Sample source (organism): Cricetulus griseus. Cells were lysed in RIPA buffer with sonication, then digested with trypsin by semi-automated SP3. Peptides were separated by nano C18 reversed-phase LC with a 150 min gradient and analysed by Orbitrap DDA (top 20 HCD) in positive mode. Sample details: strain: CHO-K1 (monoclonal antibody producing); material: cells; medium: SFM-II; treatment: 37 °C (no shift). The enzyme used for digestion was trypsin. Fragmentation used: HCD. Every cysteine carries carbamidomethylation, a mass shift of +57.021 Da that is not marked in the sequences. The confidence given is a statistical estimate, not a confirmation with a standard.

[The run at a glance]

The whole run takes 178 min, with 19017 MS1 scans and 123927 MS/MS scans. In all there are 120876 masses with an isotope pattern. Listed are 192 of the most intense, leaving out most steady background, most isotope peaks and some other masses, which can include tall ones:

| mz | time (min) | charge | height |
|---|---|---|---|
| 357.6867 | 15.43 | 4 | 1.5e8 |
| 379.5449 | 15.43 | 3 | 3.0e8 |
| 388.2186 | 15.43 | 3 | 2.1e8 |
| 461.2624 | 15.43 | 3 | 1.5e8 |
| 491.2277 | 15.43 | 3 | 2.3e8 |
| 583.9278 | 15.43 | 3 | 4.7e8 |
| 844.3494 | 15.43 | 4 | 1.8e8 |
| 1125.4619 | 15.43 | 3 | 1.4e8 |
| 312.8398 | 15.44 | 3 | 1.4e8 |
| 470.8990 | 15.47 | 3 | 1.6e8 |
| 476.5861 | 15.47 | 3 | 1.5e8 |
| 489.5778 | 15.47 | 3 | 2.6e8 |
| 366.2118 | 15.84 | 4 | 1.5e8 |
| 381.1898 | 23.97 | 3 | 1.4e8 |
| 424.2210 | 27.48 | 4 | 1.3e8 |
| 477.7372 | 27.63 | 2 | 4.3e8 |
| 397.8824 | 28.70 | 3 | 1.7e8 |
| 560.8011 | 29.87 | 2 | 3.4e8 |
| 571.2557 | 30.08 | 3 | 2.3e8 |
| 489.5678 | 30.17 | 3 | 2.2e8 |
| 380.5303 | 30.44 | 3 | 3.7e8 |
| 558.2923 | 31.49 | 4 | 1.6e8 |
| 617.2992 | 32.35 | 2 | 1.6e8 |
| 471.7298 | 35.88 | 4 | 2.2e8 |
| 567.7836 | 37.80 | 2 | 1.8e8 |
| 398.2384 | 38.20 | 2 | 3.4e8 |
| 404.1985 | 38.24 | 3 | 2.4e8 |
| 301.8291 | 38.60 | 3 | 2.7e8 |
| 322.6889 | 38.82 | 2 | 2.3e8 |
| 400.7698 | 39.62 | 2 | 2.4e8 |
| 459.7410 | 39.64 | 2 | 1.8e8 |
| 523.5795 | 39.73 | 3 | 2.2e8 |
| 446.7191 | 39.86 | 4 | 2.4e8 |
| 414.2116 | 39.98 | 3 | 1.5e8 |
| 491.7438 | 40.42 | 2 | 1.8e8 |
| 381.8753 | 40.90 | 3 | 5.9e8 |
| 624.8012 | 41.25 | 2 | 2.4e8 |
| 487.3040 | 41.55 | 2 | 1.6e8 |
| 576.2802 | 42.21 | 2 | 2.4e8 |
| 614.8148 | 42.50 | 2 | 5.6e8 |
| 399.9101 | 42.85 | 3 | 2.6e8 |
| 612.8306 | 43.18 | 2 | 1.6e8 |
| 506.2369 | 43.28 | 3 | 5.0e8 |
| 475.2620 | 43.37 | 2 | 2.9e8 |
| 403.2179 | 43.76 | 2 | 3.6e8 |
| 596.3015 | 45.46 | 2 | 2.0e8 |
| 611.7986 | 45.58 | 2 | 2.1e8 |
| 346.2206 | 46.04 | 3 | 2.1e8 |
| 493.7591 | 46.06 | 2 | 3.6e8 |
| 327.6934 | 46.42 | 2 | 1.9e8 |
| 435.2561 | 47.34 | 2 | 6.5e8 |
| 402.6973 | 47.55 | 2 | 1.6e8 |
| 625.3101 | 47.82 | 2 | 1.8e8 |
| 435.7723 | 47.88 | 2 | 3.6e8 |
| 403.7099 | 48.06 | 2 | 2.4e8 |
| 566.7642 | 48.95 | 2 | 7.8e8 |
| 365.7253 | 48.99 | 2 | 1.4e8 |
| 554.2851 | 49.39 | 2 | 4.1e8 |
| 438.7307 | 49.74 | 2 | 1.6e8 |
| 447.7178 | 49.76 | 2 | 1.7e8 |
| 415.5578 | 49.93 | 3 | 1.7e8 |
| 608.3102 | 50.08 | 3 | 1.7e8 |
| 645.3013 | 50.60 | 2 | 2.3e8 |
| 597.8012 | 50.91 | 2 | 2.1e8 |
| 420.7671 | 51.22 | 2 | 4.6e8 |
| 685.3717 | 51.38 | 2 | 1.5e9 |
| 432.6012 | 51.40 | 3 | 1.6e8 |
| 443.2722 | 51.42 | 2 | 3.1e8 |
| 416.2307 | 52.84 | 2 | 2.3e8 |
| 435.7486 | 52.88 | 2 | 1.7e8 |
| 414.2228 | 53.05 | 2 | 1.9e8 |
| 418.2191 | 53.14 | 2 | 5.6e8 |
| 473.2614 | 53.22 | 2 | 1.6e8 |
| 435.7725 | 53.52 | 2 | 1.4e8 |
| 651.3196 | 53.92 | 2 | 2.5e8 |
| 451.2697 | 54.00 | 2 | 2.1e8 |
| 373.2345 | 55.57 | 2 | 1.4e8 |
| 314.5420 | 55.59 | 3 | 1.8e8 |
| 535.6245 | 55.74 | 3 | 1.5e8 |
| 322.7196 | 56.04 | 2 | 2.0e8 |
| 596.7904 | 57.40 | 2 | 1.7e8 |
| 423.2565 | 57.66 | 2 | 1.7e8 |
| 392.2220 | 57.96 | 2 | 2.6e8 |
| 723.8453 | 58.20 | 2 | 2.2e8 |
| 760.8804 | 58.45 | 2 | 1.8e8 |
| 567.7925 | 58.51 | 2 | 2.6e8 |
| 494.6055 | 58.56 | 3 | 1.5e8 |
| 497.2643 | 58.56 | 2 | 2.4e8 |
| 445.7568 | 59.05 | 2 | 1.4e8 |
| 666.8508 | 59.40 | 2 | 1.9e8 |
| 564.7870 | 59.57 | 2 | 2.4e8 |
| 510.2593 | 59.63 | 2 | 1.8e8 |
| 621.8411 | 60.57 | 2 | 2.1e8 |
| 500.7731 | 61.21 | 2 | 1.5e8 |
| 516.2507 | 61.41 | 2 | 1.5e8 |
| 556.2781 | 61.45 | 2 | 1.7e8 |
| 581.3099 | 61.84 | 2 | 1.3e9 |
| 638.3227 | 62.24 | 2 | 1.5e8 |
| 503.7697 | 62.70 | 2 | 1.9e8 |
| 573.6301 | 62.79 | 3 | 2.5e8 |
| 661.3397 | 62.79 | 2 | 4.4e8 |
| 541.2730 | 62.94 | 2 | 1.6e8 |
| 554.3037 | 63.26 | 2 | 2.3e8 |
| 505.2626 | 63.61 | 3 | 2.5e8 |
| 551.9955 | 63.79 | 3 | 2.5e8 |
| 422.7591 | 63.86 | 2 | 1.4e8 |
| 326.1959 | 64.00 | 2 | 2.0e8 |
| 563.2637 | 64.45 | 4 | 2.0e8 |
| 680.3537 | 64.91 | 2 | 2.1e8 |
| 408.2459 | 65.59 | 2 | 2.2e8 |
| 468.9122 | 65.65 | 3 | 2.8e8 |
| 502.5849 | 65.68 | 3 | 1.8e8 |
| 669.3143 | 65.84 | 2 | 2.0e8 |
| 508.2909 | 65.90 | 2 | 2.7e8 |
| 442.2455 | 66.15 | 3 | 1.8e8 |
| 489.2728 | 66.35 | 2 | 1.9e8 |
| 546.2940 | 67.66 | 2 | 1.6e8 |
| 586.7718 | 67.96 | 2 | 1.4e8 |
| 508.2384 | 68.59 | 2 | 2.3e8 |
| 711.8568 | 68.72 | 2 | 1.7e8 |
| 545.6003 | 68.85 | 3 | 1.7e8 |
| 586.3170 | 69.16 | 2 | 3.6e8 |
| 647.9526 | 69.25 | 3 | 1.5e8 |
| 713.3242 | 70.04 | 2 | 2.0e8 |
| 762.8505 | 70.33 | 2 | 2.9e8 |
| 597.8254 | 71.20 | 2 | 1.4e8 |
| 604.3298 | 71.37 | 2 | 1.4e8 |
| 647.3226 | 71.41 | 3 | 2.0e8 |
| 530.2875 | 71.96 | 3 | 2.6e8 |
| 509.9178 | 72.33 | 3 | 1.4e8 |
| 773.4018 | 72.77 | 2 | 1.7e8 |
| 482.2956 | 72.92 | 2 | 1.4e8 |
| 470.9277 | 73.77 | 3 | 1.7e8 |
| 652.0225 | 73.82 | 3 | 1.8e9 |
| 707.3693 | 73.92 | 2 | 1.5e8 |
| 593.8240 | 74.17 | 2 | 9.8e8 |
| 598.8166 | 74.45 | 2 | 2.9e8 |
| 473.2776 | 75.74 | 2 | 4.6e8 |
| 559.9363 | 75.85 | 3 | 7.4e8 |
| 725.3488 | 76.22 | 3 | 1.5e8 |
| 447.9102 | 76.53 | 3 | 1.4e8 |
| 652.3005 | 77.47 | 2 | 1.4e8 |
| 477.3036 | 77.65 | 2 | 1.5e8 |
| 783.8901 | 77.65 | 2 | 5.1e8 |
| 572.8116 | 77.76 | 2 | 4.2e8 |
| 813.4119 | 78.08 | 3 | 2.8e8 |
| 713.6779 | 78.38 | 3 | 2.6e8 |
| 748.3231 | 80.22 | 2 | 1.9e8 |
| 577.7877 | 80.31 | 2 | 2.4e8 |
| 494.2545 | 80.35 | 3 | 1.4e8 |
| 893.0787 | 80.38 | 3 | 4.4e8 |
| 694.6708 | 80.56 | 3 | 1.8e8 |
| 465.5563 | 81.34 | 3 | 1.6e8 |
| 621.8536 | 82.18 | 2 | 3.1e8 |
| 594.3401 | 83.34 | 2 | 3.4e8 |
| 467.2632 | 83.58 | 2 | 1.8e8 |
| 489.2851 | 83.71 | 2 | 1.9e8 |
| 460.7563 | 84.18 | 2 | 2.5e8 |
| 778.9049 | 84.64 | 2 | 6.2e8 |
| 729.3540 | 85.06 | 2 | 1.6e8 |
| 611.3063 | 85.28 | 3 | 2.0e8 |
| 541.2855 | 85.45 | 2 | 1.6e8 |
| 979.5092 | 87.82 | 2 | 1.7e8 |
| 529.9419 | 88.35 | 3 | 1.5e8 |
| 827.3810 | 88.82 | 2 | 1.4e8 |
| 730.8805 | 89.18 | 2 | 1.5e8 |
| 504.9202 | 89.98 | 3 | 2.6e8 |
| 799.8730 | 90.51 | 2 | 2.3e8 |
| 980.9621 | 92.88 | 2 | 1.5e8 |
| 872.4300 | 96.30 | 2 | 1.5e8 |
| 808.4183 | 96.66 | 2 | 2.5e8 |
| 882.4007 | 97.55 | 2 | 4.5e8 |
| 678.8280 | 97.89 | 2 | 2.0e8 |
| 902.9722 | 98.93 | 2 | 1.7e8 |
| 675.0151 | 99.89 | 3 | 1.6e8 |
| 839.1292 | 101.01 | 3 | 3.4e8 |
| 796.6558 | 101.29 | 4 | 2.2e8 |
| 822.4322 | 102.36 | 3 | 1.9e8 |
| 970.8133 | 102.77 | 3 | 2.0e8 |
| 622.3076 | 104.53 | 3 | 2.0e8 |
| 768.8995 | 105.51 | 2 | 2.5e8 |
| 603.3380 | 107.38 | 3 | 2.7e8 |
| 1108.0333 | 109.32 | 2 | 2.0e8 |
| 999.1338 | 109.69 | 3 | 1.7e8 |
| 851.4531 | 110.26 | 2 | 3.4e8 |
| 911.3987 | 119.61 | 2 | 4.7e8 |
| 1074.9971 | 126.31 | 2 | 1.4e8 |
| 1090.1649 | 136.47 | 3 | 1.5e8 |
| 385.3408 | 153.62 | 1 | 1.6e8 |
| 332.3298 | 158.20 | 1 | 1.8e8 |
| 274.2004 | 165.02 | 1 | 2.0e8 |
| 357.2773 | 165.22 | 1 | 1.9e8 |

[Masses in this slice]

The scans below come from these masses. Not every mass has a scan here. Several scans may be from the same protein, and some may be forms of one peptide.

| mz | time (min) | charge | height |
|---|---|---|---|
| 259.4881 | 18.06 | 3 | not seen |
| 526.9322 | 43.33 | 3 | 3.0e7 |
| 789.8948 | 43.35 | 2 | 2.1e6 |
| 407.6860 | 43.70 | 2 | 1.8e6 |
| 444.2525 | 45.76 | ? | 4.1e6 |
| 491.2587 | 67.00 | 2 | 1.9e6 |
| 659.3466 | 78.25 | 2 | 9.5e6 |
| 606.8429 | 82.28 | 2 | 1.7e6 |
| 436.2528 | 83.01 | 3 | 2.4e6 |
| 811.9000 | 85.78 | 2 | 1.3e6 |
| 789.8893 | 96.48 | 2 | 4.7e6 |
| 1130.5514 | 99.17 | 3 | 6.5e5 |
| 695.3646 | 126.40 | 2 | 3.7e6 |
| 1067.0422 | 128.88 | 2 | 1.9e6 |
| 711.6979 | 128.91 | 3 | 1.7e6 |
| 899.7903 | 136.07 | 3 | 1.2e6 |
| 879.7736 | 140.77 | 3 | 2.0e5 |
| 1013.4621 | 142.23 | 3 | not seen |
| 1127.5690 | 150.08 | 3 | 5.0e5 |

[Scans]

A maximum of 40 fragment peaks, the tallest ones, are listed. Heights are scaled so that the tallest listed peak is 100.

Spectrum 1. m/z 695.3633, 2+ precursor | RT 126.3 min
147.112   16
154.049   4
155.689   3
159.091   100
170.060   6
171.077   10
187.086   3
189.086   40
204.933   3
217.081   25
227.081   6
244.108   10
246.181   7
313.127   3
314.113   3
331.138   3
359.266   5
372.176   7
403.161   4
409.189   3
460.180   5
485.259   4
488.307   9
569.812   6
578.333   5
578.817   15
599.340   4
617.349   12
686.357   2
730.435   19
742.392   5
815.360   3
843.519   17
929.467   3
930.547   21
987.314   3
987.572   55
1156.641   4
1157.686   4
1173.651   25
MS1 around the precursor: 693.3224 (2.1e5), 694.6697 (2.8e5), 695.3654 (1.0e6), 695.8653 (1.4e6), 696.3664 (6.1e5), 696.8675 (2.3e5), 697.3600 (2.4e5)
Best candidate: SEWGSLLEELVK (confidence 99%)
Source protein: ATP-dependent 6-phosphofructokinase (Pfkl, A0A8C2M7T8)
Peak assignments: 147.11 is y1, 159.09 is imm W, 189.09 is a2, 217.08 is b2, 244.11 is int WG, 246.18 is y2, 313.13 is int WGS-18, 331.14 is int WGS, 359.27 is y3, 372.18 is int LEE, 403.16 is b3, 460.18 is b4, 485.26 is int LLEE, 488.31 is y4, 578.82 is y10-17^2, 599.34 is y5-18, 617.35 is y5, 686.36 is p-18^2, 730.44 is y6, 843.52 is y7, 930.55 is y8, 987.57 is y9, 1173.65 is y10

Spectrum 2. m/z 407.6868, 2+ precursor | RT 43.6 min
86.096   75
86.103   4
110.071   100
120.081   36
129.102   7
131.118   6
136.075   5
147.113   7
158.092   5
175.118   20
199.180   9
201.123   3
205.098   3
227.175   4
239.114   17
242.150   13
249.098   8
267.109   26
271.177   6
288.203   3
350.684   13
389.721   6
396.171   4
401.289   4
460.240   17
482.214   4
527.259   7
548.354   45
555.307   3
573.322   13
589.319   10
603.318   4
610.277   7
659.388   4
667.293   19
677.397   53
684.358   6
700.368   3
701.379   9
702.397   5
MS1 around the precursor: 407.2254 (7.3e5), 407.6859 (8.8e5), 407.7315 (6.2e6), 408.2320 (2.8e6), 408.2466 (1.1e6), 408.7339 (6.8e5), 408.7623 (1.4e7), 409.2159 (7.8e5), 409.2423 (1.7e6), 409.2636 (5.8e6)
Best candidate: FGGAFCR (confidence 70%); something unlisted (confidence 30%)
Source protein: Purine rich element binding protein B (A0A8C2L9N9), if the peptide is right
Peak assignments: 120.08 is imm F, 158.09 is y1-17, 175.12 is y1, 205.10 is b2, 482.21 is y3, 610.28 is y5, 667.29 is y6

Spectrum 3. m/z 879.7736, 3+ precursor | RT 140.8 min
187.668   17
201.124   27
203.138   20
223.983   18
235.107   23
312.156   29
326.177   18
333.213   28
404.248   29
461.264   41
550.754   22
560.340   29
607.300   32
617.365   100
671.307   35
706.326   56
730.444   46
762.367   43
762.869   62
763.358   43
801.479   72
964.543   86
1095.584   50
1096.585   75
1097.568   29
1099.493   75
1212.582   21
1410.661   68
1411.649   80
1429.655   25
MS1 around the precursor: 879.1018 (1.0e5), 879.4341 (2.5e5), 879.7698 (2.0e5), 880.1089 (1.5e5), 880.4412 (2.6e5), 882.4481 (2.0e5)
Best candidate: no peptide assigned

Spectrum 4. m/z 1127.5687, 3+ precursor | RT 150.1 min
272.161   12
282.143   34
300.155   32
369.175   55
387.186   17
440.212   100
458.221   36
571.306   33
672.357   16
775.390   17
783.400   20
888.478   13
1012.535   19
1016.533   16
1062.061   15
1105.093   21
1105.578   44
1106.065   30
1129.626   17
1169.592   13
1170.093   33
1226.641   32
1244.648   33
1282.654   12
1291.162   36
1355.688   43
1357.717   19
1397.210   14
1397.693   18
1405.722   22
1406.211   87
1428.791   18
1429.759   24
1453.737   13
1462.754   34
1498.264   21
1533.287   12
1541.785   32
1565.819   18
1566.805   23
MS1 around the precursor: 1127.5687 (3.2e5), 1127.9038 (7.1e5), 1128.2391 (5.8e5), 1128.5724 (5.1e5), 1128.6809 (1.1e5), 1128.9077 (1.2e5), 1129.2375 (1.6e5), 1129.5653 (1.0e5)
Best candidate: [+42.0106]-ASVSALTEELESVTNELHAIDIQIQELTER (confidence 99%)
Source protein: ATP-dependent DNA helicase (Recql, G3HH18)
Peak assignments: 272.16 is a3, 282.14 is b3-18, 300.16 is b3, 369.18 is b4-18, 387.19 is b4, 440.21 is b5-18, 458.22 is b5, 571.31 is b6, 672.36 is b7, 775.39 is y6, 783.40 is b8-18, 888.48 is y7, 1016.53 is y8, 1105.09 is y19^2, 1129.63 is y9, 1169.59 is y20^2, 1170.09 is y20^2 iso1, 1226.64 is y10-18, 1244.65 is y10, 1357.72 is y11, 1397.21 is y24-17^2, 1405.72 is y24^2, 1428.79 is y12, 1453.74 is y25-17^2, 1565.82 is y13

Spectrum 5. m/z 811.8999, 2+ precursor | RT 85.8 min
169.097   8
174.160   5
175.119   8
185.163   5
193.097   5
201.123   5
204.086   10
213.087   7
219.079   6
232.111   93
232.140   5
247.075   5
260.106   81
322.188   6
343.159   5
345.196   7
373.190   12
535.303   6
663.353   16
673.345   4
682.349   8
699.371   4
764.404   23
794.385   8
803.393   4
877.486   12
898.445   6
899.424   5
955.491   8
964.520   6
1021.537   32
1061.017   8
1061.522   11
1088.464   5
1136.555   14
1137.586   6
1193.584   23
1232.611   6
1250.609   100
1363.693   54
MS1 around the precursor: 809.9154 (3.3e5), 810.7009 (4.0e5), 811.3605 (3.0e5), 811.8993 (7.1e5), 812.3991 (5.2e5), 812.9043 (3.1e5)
Best candidate: CVIGGDGSLTGANVFR (confidence 99%)
Source protein: ATP-dependent 6-phosphofructokinase (Pfkl, A0A8C2M7T8)
Peak assignments: 175.12 is y1, 201.12 is int SL, 232.11 is a2, 260.11 is b2, 322.19 is y2, 343.16 is int IGGD, 345.20 is a3, 373.19 is b3, 535.30 is y4, 663.35 is y6, 673.35 is y14-18^2, 682.35 is y14^2, 764.40 is y7, 803.39 is p-17^2, 877.49 is y8, 964.52 is y9, 1021.54 is y10, 1136.56 is y11, 1193.58 is y12, 1232.61 is y13-18, 1250.61 is y13, 1363.69 is y14

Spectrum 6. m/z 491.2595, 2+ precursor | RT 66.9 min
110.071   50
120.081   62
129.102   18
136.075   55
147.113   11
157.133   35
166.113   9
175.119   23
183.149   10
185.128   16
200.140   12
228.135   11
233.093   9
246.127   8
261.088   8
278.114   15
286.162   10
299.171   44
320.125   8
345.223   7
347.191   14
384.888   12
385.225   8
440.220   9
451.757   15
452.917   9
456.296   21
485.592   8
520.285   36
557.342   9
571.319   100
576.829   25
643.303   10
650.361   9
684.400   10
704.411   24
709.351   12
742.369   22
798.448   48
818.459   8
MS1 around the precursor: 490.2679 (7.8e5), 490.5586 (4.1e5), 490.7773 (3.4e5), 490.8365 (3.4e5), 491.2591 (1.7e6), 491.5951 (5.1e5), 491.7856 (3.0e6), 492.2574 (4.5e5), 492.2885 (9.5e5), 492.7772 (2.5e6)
Best candidate: YNFTPLAR (confidence 99%)
Source protein: Transcription initiation factor IIF subunit alpha (Gtf2f1, G3HCK7)
Peak assignments: 120.08 is imm F, 136.08 is imm Y, 175.12 is y1, 261.09 is b2-17, 278.11 is b2, 456.30 is y4, 557.34 is y5, 704.41 is y6, 818.46 is y7

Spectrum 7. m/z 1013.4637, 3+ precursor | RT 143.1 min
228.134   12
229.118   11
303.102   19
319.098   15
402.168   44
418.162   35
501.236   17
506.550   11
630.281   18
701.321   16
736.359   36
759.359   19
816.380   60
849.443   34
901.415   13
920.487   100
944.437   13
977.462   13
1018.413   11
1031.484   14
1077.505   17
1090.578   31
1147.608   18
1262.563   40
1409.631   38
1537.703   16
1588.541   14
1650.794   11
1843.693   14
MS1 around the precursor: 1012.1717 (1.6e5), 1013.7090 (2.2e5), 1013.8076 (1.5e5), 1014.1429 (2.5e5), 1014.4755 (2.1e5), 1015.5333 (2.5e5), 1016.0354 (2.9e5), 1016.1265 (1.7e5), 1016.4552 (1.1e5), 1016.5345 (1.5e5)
Best candidate: [+42.0106]-M[+15.9949]EVVEAAEQLETLQFGSSSQGPAASEER (confidence 90%)
Source protein: H/ACA ribonucleoprotein complex non-core subunit NAF1 (Naf1, A0A9J7EX58)
Peak assignments: 319.10 is b2, 418.16 is b3, 759.36 is y7, 816.38 is y8, 944.44 is y9, 1031.48 is y10, 1262.56 is y13, 1409.63 is y14, 1537.70 is y15, 1650.79 is y16

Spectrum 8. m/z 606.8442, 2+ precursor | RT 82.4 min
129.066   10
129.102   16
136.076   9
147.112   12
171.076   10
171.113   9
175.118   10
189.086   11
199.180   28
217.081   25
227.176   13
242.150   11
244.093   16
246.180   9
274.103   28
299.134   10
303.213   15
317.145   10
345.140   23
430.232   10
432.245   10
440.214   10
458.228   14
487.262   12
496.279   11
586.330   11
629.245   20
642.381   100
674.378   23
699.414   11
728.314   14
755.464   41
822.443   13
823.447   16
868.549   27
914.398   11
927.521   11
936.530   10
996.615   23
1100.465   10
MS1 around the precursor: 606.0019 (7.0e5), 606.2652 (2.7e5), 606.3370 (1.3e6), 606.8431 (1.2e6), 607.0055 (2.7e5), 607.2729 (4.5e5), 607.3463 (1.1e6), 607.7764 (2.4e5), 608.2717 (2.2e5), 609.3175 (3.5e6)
Best candidate: TDGALLPIGEVK (confidence 99%)
Source protein: Intercellular adhesion molecule 1 (ICAM1, Q9ERF7)
Peak assignments: 129.07 is int GA, 129.10 is y1-18, 147.11 is y1, 171.11 is int IG, 189.09 is a2, 199.18 is int LL-28, 217.08 is b2, 227.18 is int LL, 242.15 is int GAL, 244.09 is int DGA, 246.18 is y2, 274.10 is b3, 317.15 is a4, 345.14 is b4, 430.23 is a5, 432.25 is y4, 440.21 is b5-18, 458.23 is b5, 496.28 is int PIGEV, 642.38 is y6, 755.46 is y7, 868.55 is y8, 996.62 is y10
Apparently also in the isolation window: NGIDILVGTPGR (2+, m/z 606.34): 175.12 is y1, 487.26 is y5, 586.33 is y6, 699.41 is y7, 927.52 is y9

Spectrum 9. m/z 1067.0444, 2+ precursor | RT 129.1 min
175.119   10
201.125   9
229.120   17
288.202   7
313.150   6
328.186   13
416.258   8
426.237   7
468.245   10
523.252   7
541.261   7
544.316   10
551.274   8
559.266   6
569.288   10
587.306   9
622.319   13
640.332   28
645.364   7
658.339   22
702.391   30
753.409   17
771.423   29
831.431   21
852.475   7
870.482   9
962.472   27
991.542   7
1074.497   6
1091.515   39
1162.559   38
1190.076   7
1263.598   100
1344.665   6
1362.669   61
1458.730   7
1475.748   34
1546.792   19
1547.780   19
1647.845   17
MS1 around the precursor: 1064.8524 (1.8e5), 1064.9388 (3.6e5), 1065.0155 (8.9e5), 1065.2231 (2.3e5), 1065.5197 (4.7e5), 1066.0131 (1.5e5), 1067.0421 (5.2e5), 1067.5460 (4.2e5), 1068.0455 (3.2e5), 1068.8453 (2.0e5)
Best candidate: DLVSATALVTAEMEGTQQLR (confidence 99%)
Source protein: Intercellular adhesion molecule 1 (ICAM1, Q9ERF7)
Peak assignments: 175.12 is y1, 201.13 is a2, 229.12 is b2, 288.20 is y2, 328.19 is b3, 416.26 is y3, 468.25 is b5-18, 544.32 is y4, 569.29 is b6-18, 587.31 is b6, 640.33 is b7-18, 645.36 is y5, 658.34 is b7, 702.39 is y6, 753.41 is b8-18, 771.42 is b8, 831.43 is y7, 852.48 is b9-18, 870.48 is b9, 962.47 is y8, 1074.50 is y9-17, 1091.52 is y9, 1162.56 is y10, 1263.60 is y11, 1344.67 is y12-18, 1362.67 is y12, 1458.73 is y13-17, 1475.75 is y13, 1546.79 is y14, 1647.85 is y15

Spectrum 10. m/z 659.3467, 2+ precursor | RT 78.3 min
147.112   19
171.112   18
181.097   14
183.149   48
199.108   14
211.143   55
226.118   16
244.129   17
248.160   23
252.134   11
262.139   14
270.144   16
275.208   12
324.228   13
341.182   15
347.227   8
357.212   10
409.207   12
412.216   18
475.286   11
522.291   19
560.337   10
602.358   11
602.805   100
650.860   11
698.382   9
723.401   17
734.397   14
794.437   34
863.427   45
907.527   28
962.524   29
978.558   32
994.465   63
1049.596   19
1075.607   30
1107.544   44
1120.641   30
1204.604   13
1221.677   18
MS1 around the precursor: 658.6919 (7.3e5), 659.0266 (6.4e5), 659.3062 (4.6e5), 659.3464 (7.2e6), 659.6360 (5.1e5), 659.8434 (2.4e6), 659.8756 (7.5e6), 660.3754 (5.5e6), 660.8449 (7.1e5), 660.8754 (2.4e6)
Best candidate: LPLMECVQVTK (confidence 99%)
Source protein: ATP-dependent 6-phosphofructokinase (Pfkl, A0A8C2M7T8)
Peak assignments: 147.11 is y1, 183.15 is a2, 211.14 is b2, 248.16 is y2, 324.23 is b3, 347.23 is y3, 475.29 is y4, 602.81 is y10^2, 863.43 is y7, 994.47 is y8, 1107.54 is y9, 1204.60 is y10
Apparently also in the isolation window: DKLNNLVLFDK (2+, m/z 659.87): 244.13 is b2, 262.14 is y2, 357.21 is b3, 409.21 is y3, 522.29 is y4, 698.38 is b6, 962.52 is y8, 1075.61 is y9

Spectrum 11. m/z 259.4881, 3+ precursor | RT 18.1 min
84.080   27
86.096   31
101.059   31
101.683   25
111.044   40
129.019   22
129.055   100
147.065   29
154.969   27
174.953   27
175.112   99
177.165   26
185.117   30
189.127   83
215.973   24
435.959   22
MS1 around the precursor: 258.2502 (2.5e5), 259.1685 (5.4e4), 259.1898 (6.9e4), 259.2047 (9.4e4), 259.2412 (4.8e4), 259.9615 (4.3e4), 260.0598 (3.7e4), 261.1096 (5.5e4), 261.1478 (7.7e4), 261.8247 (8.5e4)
Best candidate: RGPPPPR (confidence 60%); something unlisted (confidence 40%)
Source protein: SUMO/sentrin specific peptidase 3 (Senp3, G3GY76), if the peptide is right
Peak assignments: 185.12 is y3^2

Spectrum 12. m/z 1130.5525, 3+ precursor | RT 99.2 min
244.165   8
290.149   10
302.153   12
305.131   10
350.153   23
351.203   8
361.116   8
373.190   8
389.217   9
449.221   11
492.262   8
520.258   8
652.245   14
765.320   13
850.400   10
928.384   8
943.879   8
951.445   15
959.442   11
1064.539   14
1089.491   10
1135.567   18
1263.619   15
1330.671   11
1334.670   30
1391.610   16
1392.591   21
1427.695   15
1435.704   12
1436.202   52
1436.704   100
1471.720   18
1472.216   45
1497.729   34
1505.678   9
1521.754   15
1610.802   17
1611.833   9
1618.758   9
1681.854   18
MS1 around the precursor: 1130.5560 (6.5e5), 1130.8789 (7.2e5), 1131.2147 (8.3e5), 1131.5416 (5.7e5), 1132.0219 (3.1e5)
Best candidate: FAMVAPDVQIEDGKGTILISSEEGETEANNPK (confidence 60%); something unlisted (confidence 40%)
Source protein: SUMO-activating enzyme subunit 2 (I79_014638, G3HUM5), if the peptide is right
Peak assignments: 244.17 is y2, 350.15 is b3, 449.22 is b4, 492.26 is a5, 520.26 is b5, 959.44 is y9, 1435.70 is y27^2

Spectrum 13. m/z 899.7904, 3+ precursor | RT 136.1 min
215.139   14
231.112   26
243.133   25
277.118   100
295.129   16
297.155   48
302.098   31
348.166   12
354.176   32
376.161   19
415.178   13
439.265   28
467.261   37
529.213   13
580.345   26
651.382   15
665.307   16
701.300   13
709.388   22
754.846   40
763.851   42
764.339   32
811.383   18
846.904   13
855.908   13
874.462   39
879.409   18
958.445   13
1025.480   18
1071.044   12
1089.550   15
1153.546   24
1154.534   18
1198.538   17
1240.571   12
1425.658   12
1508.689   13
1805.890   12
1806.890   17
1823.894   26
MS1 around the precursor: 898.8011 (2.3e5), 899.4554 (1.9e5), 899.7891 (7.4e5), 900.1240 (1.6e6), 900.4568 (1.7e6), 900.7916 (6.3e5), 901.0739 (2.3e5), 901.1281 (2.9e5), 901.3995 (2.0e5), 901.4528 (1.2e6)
Best candidate: GGGGFGGGPGPGGLQSGQTIALPAQGLIEF (confidence 90%)
Source protein: Purine rich element binding protein B (A0A8C2L9N9)
Peak assignments: 277.12 is y2-18, 295.13 is y2, 297.16 is int PAQ, 348.17 is a5, 354.18 is int PAQG, 376.16 is b5, 467.26 is int PAQGL, 529.21 is b8-18, 580.35 is int PAQGLI, 701.30 is b10, 874.46 is y8, 1025.48 is b14, 1153.55 is b15, 1240.57 is b16, 1425.66 is b18, 1508.69 is b19-18, 1805.89 is b22-18, 1806.89 is b22-17, 1823.89 is b22

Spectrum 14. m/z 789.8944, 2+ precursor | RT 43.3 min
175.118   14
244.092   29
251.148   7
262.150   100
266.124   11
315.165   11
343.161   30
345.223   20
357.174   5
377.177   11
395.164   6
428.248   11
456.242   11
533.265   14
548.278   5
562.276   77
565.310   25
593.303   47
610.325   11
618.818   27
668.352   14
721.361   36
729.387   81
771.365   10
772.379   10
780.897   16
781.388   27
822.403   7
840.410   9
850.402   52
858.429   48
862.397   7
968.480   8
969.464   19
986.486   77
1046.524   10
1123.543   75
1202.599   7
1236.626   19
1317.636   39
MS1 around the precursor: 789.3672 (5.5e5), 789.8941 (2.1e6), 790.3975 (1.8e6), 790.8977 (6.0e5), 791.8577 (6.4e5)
Best candidate: GGEVLHQEPVGVDSR (confidence 99%)
Source protein: Intercellular adhesion molecule 1 (ICAM1, Q9ERF7)
Peak assignments: 175.12 is y1, 244.09 is b3, 251.15 is int LH, 262.15 is y2, 266.12 is int HQ, 315.17 is a4, 343.16 is b4, 377.18 is y3, 395.16 is int HQE, 428.25 is a5, 456.24 is b5, 533.27 is y5, 562.28 is y10^2, 565.31 is a6, 593.30 is b6, 618.82 is y11^2, 668.35 is y12^2, 721.36 is b7, 729.39 is y7, 780.90 is p-18^2, 781.39 is p-17^2, 822.40 is a8, 840.41 is y8-18, 850.40 is b8, 858.43 is y8, 968.48 is y9-18, 969.46 is y9-17, 986.49 is y9, 1046.52 is b10, 1123.54 is y10, 1236.63 is y11, 1317.64 is b13

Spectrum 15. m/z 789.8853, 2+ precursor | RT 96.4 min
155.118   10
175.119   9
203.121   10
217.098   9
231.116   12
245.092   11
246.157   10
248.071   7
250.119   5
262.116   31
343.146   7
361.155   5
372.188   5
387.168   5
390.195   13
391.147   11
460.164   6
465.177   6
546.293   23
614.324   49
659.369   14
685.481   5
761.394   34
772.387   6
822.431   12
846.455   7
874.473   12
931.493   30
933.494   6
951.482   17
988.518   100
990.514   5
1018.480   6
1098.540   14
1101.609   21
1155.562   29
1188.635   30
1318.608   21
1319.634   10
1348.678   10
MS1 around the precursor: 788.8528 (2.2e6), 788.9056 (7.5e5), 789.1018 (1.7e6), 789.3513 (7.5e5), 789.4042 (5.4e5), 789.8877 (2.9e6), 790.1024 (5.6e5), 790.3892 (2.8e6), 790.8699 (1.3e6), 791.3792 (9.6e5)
Best candidate: VMCSLGGLFPAAEAR (confidence 90%)
Source protein: Intercellular adhesion molecule 1 (ICAM1, Q9ERF7)
Peak assignments: 175.12 is y1, 203.12 is a2, 231.12 is b2, 246.16 is y2, 248.07 is int CS, 343.15 is int CSL-18, 361.16 is int CSL, 391.15 is b3, 460.16 is b4-18, 614.32 is y6, 761.39 is y7, 874.47 is y8, 931.49 is y9, 988.52 is y10, 1101.61 is y11, 1188.64 is y12, 1348.68 is y13

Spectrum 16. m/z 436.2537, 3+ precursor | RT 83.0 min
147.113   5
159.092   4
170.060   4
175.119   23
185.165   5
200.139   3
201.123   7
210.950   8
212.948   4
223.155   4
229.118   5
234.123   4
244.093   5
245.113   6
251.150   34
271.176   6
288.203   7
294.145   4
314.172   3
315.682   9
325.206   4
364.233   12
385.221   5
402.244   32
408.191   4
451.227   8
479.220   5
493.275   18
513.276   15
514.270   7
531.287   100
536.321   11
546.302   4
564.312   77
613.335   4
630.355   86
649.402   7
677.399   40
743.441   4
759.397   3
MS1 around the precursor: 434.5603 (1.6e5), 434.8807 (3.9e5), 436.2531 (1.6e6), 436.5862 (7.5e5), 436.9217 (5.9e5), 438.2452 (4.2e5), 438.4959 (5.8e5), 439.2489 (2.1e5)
Best candidate: LHLEAIVENLR (confidence 99%)
Source protein: ATP-dependent 6-phosphofructokinase (Pfkl, A0A8C2M7T8)
Peak assignments: 175.12 is y1, 201.12 is int VE-28, 223.16 is a2, 229.12 is int VE, 244.09 is int EN, 251.15 is b2, 271.18 is y2-17, 288.20 is y2, 314.17 is int LEA, 315.68 is y5^2, 364.23 is b3, 385.22 is y3-17, 402.24 is y3, 451.23 is int HLEA, 493.28 is b4, 513.28 is y4-18, 531.29 is y4, 536.32 is a5, 546.30 is b5-18, 564.31 is b5, 613.34 is y5-17, 630.36 is y5, 649.40 is a6, 677.40 is b6, 743.44 is y6

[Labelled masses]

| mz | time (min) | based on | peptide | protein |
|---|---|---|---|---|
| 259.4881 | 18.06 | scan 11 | RGPPPPR (uncertain) | Senp3, if the peptide is right |
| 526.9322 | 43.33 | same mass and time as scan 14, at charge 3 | GGEVLHQEPVGVDSR | ICAM1 |
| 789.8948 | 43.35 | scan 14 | GGEVLHQEPVGVDSR | ICAM1 |
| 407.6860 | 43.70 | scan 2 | FGGAFCR (uncertain) | Purine rich element binding protein B (A0A8C2L9N9), if the peptide is right |
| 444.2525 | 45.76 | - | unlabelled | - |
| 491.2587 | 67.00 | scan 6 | YNFTPLAR | Gtf2f1 |
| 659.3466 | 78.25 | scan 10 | LPLMECVQVTK | Pfkl |
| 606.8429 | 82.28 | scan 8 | TDGALLPIGEVK | ICAM1 |
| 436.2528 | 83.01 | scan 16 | LHLEAIVENLR | Pfkl |
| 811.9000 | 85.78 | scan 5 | CVIGGDGSLTGANVFR | Pfkl |
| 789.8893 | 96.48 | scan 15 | VMCSLGGLFPAAEAR | ICAM1 |
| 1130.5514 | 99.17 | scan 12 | FAMVAPDVQIEDGKGTILISSEEGETEANNPK (uncertain) | SUMO-activating enzyme subunit 2 (G3HUM5), if the peptide is right |
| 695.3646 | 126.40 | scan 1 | SEWGSLLEELVK | Pfkl |
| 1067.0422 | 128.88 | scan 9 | DLVSATALVTAEMEGTQQLR | ICAM1 |
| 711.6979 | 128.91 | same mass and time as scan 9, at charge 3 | DLVSATALVTAEMEGTQQLR | ICAM1 |
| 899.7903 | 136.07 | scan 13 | GGGGFGGGPGPGGLQSGQTIALPAQGLIEF | Purine rich element binding protein B (A0A8C2L9N9) |
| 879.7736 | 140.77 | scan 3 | unlabelled | - |
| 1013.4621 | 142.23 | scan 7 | [+42.0106]-M[+15.9949]EVVEAAEQLETLQFGSSSQGPAASEER | Naf1 |
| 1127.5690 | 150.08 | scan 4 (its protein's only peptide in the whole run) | [+42.0106]-ASVSALTEELESVTNELHAIDIQIQELTER | Recql (rests on one peptide) |

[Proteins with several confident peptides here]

- Scans 1, 5, 10 and 16: 4 peptides of ATP-dependent 6-phosphofructokinase (Pfkl, A0A8C2M7T8). These scans cover residues 114-141, 346-356 and 475-485 of its 780 residues.
- Scans 8, 9, 14 and 15: 4 peptides of Intercellular adhesion molecule 1 (ICAM1, Q9ERF7). These scans cover residues 152-166, 237-251, 270-289 and 431-442 of its 527 residues.